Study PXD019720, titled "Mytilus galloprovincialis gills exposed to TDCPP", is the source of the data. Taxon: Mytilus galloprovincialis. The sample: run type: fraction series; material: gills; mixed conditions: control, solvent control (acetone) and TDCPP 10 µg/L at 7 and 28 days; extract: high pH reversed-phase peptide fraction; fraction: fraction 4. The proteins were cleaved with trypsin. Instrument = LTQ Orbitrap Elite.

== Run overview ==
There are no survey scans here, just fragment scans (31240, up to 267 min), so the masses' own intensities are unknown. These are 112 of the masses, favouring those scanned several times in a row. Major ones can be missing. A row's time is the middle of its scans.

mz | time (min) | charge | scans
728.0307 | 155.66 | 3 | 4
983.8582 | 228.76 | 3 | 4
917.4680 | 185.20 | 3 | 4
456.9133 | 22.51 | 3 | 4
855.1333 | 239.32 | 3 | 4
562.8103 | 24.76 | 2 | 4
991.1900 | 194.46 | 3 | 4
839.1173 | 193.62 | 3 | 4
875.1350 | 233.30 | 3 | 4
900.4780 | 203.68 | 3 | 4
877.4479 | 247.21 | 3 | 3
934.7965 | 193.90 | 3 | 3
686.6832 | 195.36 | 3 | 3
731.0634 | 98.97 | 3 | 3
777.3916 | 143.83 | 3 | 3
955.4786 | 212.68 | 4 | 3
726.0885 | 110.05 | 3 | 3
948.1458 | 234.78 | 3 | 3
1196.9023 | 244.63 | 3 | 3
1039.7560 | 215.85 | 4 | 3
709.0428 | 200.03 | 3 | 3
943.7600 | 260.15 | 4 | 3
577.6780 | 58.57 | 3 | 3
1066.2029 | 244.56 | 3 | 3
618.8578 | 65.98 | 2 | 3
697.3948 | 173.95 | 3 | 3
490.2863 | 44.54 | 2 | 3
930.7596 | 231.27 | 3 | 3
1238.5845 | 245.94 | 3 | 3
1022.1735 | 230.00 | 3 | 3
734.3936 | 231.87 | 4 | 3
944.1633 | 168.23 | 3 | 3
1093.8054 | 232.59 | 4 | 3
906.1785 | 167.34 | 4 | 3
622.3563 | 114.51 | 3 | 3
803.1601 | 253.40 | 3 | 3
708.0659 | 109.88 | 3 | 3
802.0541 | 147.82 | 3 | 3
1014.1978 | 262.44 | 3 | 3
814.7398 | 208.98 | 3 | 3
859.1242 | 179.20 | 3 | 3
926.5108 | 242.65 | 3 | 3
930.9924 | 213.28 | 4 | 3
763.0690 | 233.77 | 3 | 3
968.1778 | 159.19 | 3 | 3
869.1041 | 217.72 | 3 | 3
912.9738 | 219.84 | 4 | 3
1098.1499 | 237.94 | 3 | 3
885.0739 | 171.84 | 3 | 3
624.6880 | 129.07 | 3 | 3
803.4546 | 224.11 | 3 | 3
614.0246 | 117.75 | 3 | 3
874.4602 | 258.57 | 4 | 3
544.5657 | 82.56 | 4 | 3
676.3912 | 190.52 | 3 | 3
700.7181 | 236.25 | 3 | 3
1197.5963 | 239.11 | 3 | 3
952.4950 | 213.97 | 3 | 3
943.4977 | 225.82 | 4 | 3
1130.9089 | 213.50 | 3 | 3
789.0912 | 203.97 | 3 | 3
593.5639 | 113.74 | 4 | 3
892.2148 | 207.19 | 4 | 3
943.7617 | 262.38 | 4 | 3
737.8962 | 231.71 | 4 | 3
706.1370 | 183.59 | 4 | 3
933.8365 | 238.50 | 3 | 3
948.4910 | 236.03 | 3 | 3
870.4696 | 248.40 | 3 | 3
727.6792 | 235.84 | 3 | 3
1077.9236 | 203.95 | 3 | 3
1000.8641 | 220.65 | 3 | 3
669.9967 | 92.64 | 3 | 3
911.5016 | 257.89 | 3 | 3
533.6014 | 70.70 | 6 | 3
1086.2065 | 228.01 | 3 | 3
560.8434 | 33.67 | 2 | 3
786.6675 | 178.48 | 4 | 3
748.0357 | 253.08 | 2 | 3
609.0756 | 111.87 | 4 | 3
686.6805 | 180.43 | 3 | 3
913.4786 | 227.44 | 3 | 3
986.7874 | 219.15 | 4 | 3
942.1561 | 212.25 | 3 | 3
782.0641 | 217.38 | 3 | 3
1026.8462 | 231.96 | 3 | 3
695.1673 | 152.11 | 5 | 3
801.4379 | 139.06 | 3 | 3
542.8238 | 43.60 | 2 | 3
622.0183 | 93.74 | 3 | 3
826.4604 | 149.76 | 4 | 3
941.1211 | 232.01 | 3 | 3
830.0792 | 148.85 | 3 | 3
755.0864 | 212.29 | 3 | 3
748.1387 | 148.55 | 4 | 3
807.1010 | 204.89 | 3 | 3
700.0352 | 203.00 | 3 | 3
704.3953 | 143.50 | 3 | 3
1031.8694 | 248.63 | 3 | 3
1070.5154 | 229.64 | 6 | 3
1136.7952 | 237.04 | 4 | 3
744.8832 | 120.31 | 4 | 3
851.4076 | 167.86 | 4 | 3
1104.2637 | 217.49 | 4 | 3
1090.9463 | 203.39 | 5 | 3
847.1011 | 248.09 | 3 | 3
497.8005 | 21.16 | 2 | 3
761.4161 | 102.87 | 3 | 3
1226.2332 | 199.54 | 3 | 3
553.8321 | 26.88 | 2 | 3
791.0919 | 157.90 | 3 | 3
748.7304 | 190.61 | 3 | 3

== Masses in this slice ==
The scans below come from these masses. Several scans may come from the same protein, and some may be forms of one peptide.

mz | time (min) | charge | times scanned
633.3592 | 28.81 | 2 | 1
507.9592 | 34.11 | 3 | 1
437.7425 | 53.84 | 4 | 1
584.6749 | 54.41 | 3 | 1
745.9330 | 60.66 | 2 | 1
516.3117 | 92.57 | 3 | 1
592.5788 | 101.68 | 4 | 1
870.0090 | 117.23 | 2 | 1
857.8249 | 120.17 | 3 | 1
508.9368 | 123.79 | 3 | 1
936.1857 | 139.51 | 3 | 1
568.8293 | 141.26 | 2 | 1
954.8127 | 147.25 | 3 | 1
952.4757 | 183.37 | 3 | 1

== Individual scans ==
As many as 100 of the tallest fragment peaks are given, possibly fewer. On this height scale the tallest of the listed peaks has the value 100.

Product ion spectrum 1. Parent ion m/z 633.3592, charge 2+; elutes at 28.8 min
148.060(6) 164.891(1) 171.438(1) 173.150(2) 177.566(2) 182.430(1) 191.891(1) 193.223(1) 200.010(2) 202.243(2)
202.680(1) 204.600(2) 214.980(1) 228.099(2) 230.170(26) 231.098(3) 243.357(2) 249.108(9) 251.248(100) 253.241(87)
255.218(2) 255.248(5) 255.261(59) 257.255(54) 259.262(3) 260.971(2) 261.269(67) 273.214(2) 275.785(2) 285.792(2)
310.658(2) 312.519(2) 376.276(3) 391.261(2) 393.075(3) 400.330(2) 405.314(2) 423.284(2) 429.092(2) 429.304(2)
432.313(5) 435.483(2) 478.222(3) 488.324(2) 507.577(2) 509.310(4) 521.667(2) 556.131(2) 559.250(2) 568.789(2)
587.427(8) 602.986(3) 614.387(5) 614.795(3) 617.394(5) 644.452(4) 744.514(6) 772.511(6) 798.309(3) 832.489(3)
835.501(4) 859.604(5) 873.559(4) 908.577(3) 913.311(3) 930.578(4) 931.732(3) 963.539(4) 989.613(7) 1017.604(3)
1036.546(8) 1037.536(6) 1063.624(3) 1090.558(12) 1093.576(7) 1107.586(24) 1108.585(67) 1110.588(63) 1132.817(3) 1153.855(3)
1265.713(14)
Suggested sequence: [TMT6plex]-K[TMT6plex]GQTGSTE [90%]
Fragment annotation:
148.060 → y1+
230.170 → tag ion
231.098 → y2-H2O+
249.108 → y2+
509.310 → b6++
587.427 → b1+
644.452 → b2+
744.514 → a3+
772.511 → b3+
873.559 → b4+
930.578 → b5+
989.613 → a6+
1017.604 → b6+
1265.713 → p+

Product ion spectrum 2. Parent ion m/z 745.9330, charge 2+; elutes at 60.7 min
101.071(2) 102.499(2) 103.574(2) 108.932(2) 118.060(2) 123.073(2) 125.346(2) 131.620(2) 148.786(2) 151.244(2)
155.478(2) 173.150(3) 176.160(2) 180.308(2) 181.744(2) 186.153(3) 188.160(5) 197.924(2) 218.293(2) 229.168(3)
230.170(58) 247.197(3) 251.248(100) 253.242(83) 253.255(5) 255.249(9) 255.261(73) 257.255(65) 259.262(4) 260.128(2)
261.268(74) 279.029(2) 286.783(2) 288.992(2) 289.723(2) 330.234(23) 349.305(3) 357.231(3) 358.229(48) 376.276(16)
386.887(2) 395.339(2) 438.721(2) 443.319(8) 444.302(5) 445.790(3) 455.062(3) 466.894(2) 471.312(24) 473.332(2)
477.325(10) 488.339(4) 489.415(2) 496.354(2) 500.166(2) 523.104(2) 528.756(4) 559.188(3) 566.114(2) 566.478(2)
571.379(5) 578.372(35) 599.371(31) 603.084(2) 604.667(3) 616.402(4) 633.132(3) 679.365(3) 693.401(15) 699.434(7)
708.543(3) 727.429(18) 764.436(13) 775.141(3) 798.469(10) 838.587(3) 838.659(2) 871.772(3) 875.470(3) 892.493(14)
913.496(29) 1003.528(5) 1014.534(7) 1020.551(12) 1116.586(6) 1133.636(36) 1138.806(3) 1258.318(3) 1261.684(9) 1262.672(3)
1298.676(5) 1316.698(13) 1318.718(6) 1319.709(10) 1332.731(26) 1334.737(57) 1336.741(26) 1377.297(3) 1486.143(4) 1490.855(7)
Suggested sequence: [TMT6plex]-QLQQADTTK[TMT6plex] [99%]
Fragment annotation:
101.071 → imm. Q
230.170 → tag ion
330.234 → a1+
358.229 → b1+
376.276 → y1+
443.319 → a2+
471.312 → b2+
477.325 → y2+
571.379 → a3+
578.372 → y3+
599.371 → b3+
693.401 → y4+
699.434 → a4+
727.429 → b4+
764.436 → y5+
798.469 → b5+
875.470 → y6-NH3+
892.493 → y6+
913.496 → b6+
1003.528 → y7-NH3+
1014.534 → b7+
1020.551 → y7+
1133.636 → y8+
1490.855 → p+

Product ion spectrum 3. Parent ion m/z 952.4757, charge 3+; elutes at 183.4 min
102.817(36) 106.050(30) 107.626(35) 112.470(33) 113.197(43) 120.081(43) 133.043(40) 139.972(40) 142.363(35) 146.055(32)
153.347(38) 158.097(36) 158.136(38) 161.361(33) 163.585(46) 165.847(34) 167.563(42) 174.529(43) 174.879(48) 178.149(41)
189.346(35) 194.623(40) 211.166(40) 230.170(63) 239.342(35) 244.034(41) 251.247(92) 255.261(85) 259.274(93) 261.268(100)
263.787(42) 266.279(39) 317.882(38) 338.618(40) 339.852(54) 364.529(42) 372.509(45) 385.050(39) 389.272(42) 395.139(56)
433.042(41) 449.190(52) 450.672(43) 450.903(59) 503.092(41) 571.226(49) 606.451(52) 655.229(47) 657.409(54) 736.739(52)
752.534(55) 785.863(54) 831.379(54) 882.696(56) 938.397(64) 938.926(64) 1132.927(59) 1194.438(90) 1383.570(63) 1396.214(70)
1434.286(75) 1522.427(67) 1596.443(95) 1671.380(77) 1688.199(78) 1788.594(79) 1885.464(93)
Suggested sequence: unknown

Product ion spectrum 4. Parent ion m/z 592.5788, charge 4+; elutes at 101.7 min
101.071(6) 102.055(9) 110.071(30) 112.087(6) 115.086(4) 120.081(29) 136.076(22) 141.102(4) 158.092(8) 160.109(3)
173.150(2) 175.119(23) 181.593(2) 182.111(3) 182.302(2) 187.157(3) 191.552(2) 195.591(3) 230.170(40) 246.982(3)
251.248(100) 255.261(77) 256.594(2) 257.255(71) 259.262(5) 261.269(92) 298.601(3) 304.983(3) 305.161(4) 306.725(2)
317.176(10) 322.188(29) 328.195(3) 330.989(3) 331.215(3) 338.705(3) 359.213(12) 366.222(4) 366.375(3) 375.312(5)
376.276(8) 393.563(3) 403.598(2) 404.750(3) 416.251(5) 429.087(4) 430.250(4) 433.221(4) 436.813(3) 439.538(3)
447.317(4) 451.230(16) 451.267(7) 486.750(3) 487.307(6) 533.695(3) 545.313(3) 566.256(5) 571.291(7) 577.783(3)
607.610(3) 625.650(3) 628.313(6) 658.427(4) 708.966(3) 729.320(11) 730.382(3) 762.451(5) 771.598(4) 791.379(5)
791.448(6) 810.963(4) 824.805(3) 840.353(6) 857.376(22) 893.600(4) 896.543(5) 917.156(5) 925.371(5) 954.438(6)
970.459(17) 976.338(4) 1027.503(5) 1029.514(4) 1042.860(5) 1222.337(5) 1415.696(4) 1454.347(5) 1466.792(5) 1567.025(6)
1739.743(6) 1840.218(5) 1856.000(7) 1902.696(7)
Suggested sequence: [TMT6plex]-EAPK[TMT6plex]RENLLQYDEFR selected as M+1 [99%]
Fragment annotation:
101.071 → imm. Q
102.055 → imm. E
112.087 → imm. R-NH3
120.081 → imm. F
136.076 → imm. Y
158.092 → y1-NH3+
175.119 → y1+
230.170 → tag ion
305.161 → y2-NH3+
322.188 → y2+
331.215 → a1+
359.213 → b1+
430.250 → b2+
433.221 → y3-H2O+
451.230 → y3+
566.256 → y4+
729.320 → y5+
840.353 → y6-NH3+
857.376 → y6+
970.459 → y7+

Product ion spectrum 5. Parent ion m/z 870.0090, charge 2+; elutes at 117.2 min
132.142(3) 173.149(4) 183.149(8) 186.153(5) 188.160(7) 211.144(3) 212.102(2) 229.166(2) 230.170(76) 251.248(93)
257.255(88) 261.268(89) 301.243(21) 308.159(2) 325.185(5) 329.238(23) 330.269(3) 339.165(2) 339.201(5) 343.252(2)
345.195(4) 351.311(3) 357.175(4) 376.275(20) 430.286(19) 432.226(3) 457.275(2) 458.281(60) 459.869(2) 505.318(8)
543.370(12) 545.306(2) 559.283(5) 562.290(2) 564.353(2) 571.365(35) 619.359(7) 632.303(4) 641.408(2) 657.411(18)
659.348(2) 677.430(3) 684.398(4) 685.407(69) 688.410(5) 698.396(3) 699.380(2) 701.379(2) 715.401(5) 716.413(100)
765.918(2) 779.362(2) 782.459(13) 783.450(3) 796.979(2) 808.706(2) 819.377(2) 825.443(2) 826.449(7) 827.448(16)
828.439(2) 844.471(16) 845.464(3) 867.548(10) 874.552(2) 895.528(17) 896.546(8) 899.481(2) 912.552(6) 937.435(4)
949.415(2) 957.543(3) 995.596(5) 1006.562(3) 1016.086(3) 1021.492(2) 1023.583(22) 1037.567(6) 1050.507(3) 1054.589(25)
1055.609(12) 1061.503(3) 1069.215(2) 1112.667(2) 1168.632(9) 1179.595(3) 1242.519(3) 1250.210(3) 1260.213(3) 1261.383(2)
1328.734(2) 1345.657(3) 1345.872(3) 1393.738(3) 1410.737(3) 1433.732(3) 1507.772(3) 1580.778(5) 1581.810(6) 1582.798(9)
Suggested sequence: [TMT6plex]-VELNPIQPNEK[TMT6plex] [99%]
Fragment annotation:
183.149 → int. PI-CO
211.144 → int. PI
212.102 → int. NP
230.170 → tag ion
301.243 → a1+
325.185 → int. LNP
329.238 → b1+
339.165 → int. ELN-H2O
339.201 → int. PIQ
357.175 → int. ELN
376.275 → y1+
430.286 → a2+
458.281 → b2+
505.318 → y2+
543.370 → a3+
571.365 → b3+
619.359 → y3+
657.411 → a4+
685.407 → b4+
698.396 → y4-H2O+
699.380 → y4-NH3+
716.413 → y4+
782.459 → b5+
827.448 → y5-NH3+
844.471 → y5+
1393.738 → y10-NH3+

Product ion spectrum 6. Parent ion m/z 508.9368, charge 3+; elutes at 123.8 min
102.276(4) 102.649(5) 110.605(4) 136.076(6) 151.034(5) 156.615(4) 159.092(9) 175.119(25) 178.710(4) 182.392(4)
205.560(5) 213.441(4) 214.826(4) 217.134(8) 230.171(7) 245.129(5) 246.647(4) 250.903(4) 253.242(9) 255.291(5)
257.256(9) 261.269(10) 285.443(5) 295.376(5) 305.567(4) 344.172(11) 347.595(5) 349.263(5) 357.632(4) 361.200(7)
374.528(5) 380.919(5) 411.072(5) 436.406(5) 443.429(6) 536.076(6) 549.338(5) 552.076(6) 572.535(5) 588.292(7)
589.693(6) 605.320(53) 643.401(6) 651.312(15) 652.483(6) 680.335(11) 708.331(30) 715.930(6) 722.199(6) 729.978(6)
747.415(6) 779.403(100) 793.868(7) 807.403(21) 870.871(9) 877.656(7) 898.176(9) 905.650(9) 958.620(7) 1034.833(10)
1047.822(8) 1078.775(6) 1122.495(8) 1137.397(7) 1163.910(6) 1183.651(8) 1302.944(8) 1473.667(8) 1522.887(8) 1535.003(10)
Suggested sequence: TYRTEGVLPFWR [99%]
Fragment annotation:
136.076 → imm. Y
159.092 → imm. W
175.119 → y1+
344.172 → y2-NH3+
361.200 → y2+
588.292 → y4-NH3+
605.320 → y4+
651.312 → b5+
680.335 → a6+
708.331 → b6+
779.403 → a7+
807.403 → b7+

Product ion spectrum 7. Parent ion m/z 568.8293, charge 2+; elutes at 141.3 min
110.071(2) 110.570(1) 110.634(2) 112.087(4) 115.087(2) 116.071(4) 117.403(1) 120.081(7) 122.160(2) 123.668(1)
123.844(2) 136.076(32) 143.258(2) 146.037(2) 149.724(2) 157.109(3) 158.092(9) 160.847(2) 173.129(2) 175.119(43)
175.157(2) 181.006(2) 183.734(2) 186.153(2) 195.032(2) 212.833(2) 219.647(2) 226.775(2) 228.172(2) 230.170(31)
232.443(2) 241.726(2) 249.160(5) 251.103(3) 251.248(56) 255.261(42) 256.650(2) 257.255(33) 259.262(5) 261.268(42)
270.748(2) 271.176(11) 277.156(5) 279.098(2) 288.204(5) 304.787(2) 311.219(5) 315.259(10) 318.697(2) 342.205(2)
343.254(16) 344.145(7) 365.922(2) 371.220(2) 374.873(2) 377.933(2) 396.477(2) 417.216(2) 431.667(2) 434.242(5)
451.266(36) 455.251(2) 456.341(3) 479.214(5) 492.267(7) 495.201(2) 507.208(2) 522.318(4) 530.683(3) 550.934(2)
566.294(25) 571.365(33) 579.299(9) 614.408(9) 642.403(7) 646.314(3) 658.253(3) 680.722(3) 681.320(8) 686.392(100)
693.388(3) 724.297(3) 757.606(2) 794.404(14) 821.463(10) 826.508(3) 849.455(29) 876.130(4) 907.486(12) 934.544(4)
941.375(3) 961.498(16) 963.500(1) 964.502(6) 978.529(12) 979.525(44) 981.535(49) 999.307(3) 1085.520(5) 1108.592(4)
Suggested sequence: [TMT6plex]-LLDDYLR [99%]
Fragment annotation:
112.087 → imm. R-NH3
136.076 → imm. Y
157.109 → y1-H2O+
158.092 → y1-NH3+
175.119 → y1+
230.170 → tag ion
249.160 → int. YL-CO
251.103 → int. DY-CO
271.176 → y2-NH3+
277.156 → int. YL
279.098 → int. DY
288.204 → y2+
315.259 → a1+
343.254 → b1+
344.145 → int. LDD
434.242 → y3-NH3+
451.266 → y3+
456.341 → b2+
507.208 → int. LDDY
566.294 → y4+
571.365 → b3+
681.320 → y5+
686.392 → b4+
794.404 → y6+
821.463 → a5+
849.455 → b5+

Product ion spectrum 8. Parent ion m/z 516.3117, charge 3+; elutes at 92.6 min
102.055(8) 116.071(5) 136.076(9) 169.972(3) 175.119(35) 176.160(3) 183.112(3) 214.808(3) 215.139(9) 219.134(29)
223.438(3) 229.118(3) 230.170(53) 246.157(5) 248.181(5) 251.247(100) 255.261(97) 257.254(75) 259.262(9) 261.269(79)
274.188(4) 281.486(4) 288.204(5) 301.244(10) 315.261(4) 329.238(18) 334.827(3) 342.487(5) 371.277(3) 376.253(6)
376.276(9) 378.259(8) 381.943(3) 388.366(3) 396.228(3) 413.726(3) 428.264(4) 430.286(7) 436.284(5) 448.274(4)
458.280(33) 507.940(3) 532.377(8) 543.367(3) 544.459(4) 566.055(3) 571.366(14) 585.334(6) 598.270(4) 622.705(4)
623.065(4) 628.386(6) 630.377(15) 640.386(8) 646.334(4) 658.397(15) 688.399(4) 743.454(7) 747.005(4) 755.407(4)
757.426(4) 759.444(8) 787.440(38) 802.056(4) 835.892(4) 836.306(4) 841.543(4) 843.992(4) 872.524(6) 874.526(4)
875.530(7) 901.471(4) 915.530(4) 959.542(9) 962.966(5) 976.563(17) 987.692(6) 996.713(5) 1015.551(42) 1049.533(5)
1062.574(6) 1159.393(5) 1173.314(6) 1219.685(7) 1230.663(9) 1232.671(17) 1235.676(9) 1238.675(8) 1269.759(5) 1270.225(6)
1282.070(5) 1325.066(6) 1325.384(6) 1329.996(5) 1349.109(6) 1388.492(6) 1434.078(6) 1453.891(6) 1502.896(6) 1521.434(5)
Suggested sequence: [TMT6plex]-VEISEIDK[TMT6plex]R [99%]
Fragment annotation:
102.055 → imm. E
175.119 → y1+
230.170 → tag ion
301.244 → a1+
329.238 → b1+
430.286 → a2+
458.280 → b2+
532.377 → y2+
543.367 → a3+
571.366 → b3+
630.377 → y3-NH3+
640.386 → b4-H2O+
658.397 → b4+
743.454 → y4-NH3+
759.444 → a5+
787.440 → b5+
959.542 → y6-NH3+
976.563 → y6+
1015.551 → b7+

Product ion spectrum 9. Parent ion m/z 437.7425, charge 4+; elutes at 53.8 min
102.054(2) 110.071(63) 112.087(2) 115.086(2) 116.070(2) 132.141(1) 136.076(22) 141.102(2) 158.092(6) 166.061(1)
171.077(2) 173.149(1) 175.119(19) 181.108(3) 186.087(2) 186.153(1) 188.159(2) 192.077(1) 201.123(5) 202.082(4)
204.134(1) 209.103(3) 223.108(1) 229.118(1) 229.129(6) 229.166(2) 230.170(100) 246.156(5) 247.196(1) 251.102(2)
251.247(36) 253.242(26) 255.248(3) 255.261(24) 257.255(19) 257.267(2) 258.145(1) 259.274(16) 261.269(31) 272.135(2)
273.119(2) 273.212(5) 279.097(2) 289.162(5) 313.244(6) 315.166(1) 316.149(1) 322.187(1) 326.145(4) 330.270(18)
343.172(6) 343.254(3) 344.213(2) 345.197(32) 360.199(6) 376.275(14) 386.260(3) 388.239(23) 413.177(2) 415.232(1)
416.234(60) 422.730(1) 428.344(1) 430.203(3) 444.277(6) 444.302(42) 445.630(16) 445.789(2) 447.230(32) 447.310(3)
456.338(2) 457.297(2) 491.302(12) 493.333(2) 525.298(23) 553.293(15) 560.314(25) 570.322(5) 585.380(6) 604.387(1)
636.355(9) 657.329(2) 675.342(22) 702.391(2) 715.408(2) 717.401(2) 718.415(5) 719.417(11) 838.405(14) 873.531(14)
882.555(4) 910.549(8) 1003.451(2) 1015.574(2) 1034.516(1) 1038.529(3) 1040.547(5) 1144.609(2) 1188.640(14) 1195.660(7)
Suggested sequence: [TMT6plex]-DAHK[TMT6plex]YDLSNAR [99%]
Fragment annotation:
110.071 → imm. H
112.087 → imm. R-NH3
136.076 → imm. Y
158.092 → y1-NH3+
175.119 → y1+
181.108 → int. AH-CO
186.087 → int. NA
201.123 → int. LS
202.082 → int. SN
209.103 → int. AH
229.118 → int. DL
229.129 → y2-NH3+
230.170 → tag ion
246.156 → y2+
251.102 → int. YD-CO
273.119 → int. SNA
279.097 → int. YD
315.166 → int. LSN
316.149 → int. DLS
343.172 → y3-NH3+
345.197 → b1+
360.199 → y3+
388.239 → a2+
416.234 → b2+
430.203 → y4-NH3+
447.230 → y4+
525.298 → a3+
553.293 → b3+
560.314 → y5+
636.355 → int. K[TMT6plex]YD
657.329 → y6-H2O+
675.342 → y6+
838.405 → y7+
882.555 → a4+
910.549 → b4+
1188.640 → b6+
1195.660 → y8+

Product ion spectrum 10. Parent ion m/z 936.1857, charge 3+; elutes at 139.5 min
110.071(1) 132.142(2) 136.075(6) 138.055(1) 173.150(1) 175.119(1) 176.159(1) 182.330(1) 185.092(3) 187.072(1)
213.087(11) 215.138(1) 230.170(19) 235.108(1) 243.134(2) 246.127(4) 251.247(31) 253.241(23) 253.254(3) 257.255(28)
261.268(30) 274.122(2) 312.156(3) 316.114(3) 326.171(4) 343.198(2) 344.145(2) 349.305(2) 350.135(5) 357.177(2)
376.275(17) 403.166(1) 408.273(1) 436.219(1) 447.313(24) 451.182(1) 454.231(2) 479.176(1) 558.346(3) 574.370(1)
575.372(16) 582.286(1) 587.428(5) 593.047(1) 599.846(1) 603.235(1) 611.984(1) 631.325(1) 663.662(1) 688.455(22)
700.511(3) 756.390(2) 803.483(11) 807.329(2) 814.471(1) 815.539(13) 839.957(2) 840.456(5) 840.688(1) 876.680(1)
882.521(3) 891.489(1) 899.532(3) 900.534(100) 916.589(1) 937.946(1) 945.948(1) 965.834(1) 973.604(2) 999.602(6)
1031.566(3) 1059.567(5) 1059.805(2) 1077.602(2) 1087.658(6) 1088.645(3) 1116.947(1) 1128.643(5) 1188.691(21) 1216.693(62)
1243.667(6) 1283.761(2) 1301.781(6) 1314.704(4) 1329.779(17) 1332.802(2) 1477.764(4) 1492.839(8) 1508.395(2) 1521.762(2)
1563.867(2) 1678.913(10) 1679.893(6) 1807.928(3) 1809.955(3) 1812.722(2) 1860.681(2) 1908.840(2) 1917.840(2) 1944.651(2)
Suggested sequence: [TMT6plex]-K[TMT6plex]LDTGNEIYADEVPDLQAK[TMT6plex] [99%]
Fragment annotation:
136.075 → imm. Y
185.092 → int. PD-CO
187.072 → int. AD
213.087 → int. PD
215.138 → int. EI-CO
230.170 → tag ion
235.108 → int. YA
243.134 → int. EI
312.156 → int. VPD
316.114 → int. ADE
326.171 → int. EVP
344.145 → int. DEV
350.135 → int. YAD
357.177 → int. NEI
376.275 → y1+
408.273 → b3++
447.313 → y2+
454.231 → int. PDLQ
479.176 → int. YADE
558.346 → y3-NH3+
575.372 → y3+
587.428 → b1+
599.846 → b7-H2O++
688.455 → y4+
700.511 → b2+
803.483 → y5+
815.539 → b3+
839.957 → b11++
882.521 → y6-H2O+
900.534 → y6+
916.589 → b4+
973.604 → b5+
999.602 → y7+
1087.658 → b6+
1128.643 → y8+
1188.691 → a7+
1216.693 → b7+
1243.667 → y9+
1301.781 → a8+
1314.704 → y10+
1329.779 → b8+
1477.764 → y11+
1492.839 → b9+
1563.867 → b10+
1678.913 → b11+
1807.928 → b12+

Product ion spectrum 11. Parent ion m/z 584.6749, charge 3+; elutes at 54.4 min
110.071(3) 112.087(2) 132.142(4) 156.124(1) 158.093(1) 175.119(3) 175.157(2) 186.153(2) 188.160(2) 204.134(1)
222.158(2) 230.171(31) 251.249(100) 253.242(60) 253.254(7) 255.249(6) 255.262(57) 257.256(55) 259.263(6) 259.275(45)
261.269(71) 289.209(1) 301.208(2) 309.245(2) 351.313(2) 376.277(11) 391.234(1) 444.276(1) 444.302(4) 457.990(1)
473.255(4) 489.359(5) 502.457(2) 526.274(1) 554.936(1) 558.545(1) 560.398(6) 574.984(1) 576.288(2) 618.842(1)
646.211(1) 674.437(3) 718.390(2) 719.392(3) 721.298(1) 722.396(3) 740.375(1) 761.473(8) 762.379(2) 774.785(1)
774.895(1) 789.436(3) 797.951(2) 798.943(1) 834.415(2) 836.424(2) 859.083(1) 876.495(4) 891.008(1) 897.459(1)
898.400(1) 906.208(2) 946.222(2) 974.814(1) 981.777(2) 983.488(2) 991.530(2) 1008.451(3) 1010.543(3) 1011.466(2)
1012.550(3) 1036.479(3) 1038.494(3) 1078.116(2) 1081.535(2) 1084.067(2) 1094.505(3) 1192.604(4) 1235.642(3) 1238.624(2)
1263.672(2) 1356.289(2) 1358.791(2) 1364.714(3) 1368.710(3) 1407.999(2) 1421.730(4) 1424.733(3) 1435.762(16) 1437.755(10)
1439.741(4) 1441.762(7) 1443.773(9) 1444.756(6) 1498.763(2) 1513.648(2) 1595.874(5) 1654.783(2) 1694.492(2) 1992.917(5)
Suggested sequence: [TMT6plex]-SSK[TMT6plex]N[Deamidated]DSNAIK[TMT6plex] [70%]; anything else [30%]
Fragment annotation:
230.171 → tag ion
289.209 → a1+
376.277 → y1+
489.359 → y2+
560.398 → y3+
674.437 → y4+
761.473 → y5+
876.495 → y6+
991.530 → b5+
1192.604 → b7+
1263.672 → b8+

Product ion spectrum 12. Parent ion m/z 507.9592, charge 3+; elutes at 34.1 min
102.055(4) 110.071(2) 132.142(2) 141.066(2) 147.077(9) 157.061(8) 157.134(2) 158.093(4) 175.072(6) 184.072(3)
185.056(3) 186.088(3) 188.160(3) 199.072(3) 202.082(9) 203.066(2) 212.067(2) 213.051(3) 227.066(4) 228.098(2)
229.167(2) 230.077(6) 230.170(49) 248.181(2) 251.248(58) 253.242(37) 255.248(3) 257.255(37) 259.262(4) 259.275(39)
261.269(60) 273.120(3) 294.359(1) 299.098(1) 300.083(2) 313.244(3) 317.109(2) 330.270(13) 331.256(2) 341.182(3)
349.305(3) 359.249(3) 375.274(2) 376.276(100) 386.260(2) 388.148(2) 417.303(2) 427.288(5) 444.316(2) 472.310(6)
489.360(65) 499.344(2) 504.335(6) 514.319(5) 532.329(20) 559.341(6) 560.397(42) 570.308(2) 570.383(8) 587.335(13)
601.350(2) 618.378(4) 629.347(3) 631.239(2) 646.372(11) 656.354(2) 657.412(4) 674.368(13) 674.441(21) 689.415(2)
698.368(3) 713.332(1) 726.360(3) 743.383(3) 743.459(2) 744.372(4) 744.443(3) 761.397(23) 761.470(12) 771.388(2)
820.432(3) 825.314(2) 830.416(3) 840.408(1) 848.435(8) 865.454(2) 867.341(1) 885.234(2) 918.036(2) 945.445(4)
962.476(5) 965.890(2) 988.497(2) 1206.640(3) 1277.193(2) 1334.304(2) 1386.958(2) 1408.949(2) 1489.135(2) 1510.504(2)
Suggested sequence: SSK[TMT6plex]NDSNAIK[TMT6plex] [99%]
Fragment annotation:
147.077 → a2+
157.061 → b2-H2O+
158.093 → int. NA-CO
175.072 → b2+
184.072 → int. SN-H2O
185.056 → int. DS-H2O
186.088 → int. NA
202.082 → int. SN
203.066 → int. DS
230.077 → int. ND
230.170 → tag ion
273.120 → int. SNA
299.098 → int. NDS-H2O
317.109 → int. NDS
359.249 → y1-NH3+
376.276 → y1+
388.148 → int. DSNA
444.316 → int. K[TMT6plex]N-CO
472.310 → int. K[TMT6plex]N
489.360 → y2+
504.335 → a3+
514.319 → b3-H2O+
532.329 → b3+
559.341 → int. SK[TMT6plex]N
560.397 → y3+
587.335 → int. K[TMT6plex]ND
618.378 → a4+
629.347 → b4-NH3+
646.372 → b4+
657.412 → y4-NH3+
674.368 → int. SK[TMT6plex]ND
674.441 → y4+
743.383 → b5-H2O+
743.459 → y5-H2O+
744.372 → b5-NH3+
744.443 → y5-NH3+
761.397 → b5+
761.470 → y5+
820.432 → a6+
830.416 → b6-H2O+
848.435 → b6+
945.445 → b7-NH3+
962.476 → b7+

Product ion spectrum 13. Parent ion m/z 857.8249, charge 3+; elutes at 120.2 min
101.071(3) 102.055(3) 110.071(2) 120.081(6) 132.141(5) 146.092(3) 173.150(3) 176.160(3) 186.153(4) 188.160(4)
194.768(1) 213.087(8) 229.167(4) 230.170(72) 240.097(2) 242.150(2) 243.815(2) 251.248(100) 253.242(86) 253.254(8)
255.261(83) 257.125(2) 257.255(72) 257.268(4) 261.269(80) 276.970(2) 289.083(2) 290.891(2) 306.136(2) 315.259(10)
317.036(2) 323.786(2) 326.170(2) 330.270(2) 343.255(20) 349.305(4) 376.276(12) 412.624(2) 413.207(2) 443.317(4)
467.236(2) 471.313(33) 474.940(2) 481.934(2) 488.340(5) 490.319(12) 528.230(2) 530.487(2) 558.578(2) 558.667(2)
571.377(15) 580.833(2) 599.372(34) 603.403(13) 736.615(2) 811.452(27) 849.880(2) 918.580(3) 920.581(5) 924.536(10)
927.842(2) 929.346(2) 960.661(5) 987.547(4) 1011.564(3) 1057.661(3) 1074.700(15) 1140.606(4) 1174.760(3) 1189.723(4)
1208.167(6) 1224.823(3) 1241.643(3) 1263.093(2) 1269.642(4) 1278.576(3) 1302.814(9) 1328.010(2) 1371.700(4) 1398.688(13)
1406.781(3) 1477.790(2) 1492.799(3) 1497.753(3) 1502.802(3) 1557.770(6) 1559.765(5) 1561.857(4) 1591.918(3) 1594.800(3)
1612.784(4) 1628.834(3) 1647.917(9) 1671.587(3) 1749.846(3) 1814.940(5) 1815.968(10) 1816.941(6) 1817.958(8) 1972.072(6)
Suggested sequence: [TMT6plex]-LQQPDISEEEVNK[TMT6plex]INK[TMT6plex] [99%]
Fragment annotation:
101.071 → imm. Q
102.055 → imm. E
230.170 → tag ion
315.259 → a1+
326.170 → int. PDI
343.255 → b1+
376.276 → y1+
413.207 → int. PDIS
443.317 → a2+
471.313 → b2+
490.319 → y2+
571.377 → a3+
599.372 → b3+
603.403 → y3+
811.452 → b5+
924.536 → b6+
960.661 → y4+
1011.564 → b7+
1074.700 → y5+
1140.606 → b8+
1269.642 → b9+
1302.814 → y7+
1398.688 → b10+
1497.753 → b11+

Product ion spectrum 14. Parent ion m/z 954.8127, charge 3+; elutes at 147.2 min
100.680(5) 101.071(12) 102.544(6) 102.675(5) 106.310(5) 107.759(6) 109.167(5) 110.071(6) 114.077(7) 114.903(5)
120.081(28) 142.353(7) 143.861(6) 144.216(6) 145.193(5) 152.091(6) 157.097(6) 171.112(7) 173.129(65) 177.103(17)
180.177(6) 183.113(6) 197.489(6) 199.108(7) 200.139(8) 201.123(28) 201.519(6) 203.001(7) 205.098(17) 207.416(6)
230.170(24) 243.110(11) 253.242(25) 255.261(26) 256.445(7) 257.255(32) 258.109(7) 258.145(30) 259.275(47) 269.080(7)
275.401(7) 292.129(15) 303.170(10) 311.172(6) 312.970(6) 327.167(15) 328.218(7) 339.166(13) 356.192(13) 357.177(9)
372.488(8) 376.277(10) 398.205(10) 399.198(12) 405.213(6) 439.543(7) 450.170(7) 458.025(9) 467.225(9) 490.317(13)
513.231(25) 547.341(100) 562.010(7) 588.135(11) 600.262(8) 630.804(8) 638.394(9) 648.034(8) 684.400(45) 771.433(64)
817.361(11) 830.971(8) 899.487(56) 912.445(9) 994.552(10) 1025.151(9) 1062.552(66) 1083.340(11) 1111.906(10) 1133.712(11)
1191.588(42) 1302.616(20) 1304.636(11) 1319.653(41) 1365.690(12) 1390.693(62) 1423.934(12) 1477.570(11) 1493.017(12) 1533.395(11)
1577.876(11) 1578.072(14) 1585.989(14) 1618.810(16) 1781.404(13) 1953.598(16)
Suggested sequence: SIGFSPTQADLQNIAQEYGASHGNK[TMT6plex] [99%]
Fragment annotation:
101.071 → imm. Q
110.071 → imm. H
120.081 → imm. F
171.112 → int. IG
173.129 → a2+
177.103 → int. GF-CO
183.113 → b2-H2O+
199.108 → int. PT
201.123 → b2+
205.098 → int. GF
230.170 → tag ion
243.110 → int. QN
258.109 → int. QE
258.145 → b3+
292.129 → int. GFS
327.167 → int. PTQ
356.192 → int. LQN
357.177 → int. DLQ
376.277 → y1+
398.205 → int. PTQA
405.213 → b4+
490.317 → y2+
513.231 → int. PTQAD
547.341 → y3+
684.400 → y4+
771.433 → y5+
899.487 → y7+
1062.552 → y8+
1191.588 → y9+
1302.616 → y10-NH3+
1319.653 → y10+
1390.693 → y11+

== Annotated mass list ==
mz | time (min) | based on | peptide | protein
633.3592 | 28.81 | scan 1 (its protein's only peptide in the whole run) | [TMT6plex]-K[TMT6plex]GQTGSTE | Resistance to inhibitors of cholinesterase protein 3 N-terminal domain-containing protein (A0A8B6ED30) (rests on one peptide)
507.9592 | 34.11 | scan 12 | SSK[TMT6plex]NDSNAIK[TMT6plex] | ADP/ATP translocase (A0A8B6GV47)
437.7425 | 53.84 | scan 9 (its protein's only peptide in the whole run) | [TMT6plex]-DAHK[TMT6plex]YDLSNAR | Uncharacterized protein (A0A8B6EFY2) (rests on one peptide)
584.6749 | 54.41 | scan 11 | [TMT6plex]-SSK[TMT6plex]N[Deamidated]DSNAIK[TMT6plex] (uncertain) | ADP/ATP translocase (A0A8B6GV47), if the peptide is right
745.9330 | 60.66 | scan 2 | [TMT6plex]-QLQQADTTK[TMT6plex] | Nesprin-1 (A0A8B6GHV0)
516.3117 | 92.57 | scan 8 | [TMT6plex]-VEISEIDK[TMT6plex]R | Nesprin-1 (A0A8B6GHV0)
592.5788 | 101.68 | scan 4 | [TMT6plex]-EAPK[TMT6plex]RENLLQYDEFR selected as M+1 | Nesprin-1 (A0A8B6GHV0)
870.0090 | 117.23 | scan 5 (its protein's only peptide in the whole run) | [TMT6plex]-VELNPIQPNEK[TMT6plex] | Thymosin beta (A0A8B6DGC1) (rests on one peptide)
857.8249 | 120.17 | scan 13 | [TMT6plex]-LQQPDISEEEVNK[TMT6plex]INK[TMT6plex] | Nesprin-1 (A0A8B6GHV0)
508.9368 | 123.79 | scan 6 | TYRTEGVLPFWR | ADP/ATP translocase (A0A8B6GV47)
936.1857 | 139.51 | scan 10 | [TMT6plex]-K[TMT6plex]LDTGNEIYADEVPDLQAK[TMT6plex] | Nesprin-1 (A0A8B6GHV0)
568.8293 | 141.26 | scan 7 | [TMT6plex]-LLDDYLR | Nesprin-1 (A0A8B6GHV0)
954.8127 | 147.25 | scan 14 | SIGFSPTQADLQNIAQEYGASHGNK[TMT6plex] | Sulfhydryl light chain (A0A8B6DJX5)
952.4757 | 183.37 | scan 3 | unknown | -

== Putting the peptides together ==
- Scans 2, 4, 7, 8, 10 and 13: 6 peptides of Nesprin-1 (MGAL_10B092269, A0A8B6GHV0). These scans cover residues 505-519, 984-990, 1433-1441, 1803-1821, 1907-1922 and 2059-2067 of its 2602 residues.
- Scans 6 and 12: 2 peptides of ADP/ATP translocase (MGAL_10B012675, A0A8B6GV47). These scans cover residues 61-72 and 101-110 of its 303 residues. Scan 11 may belong here too.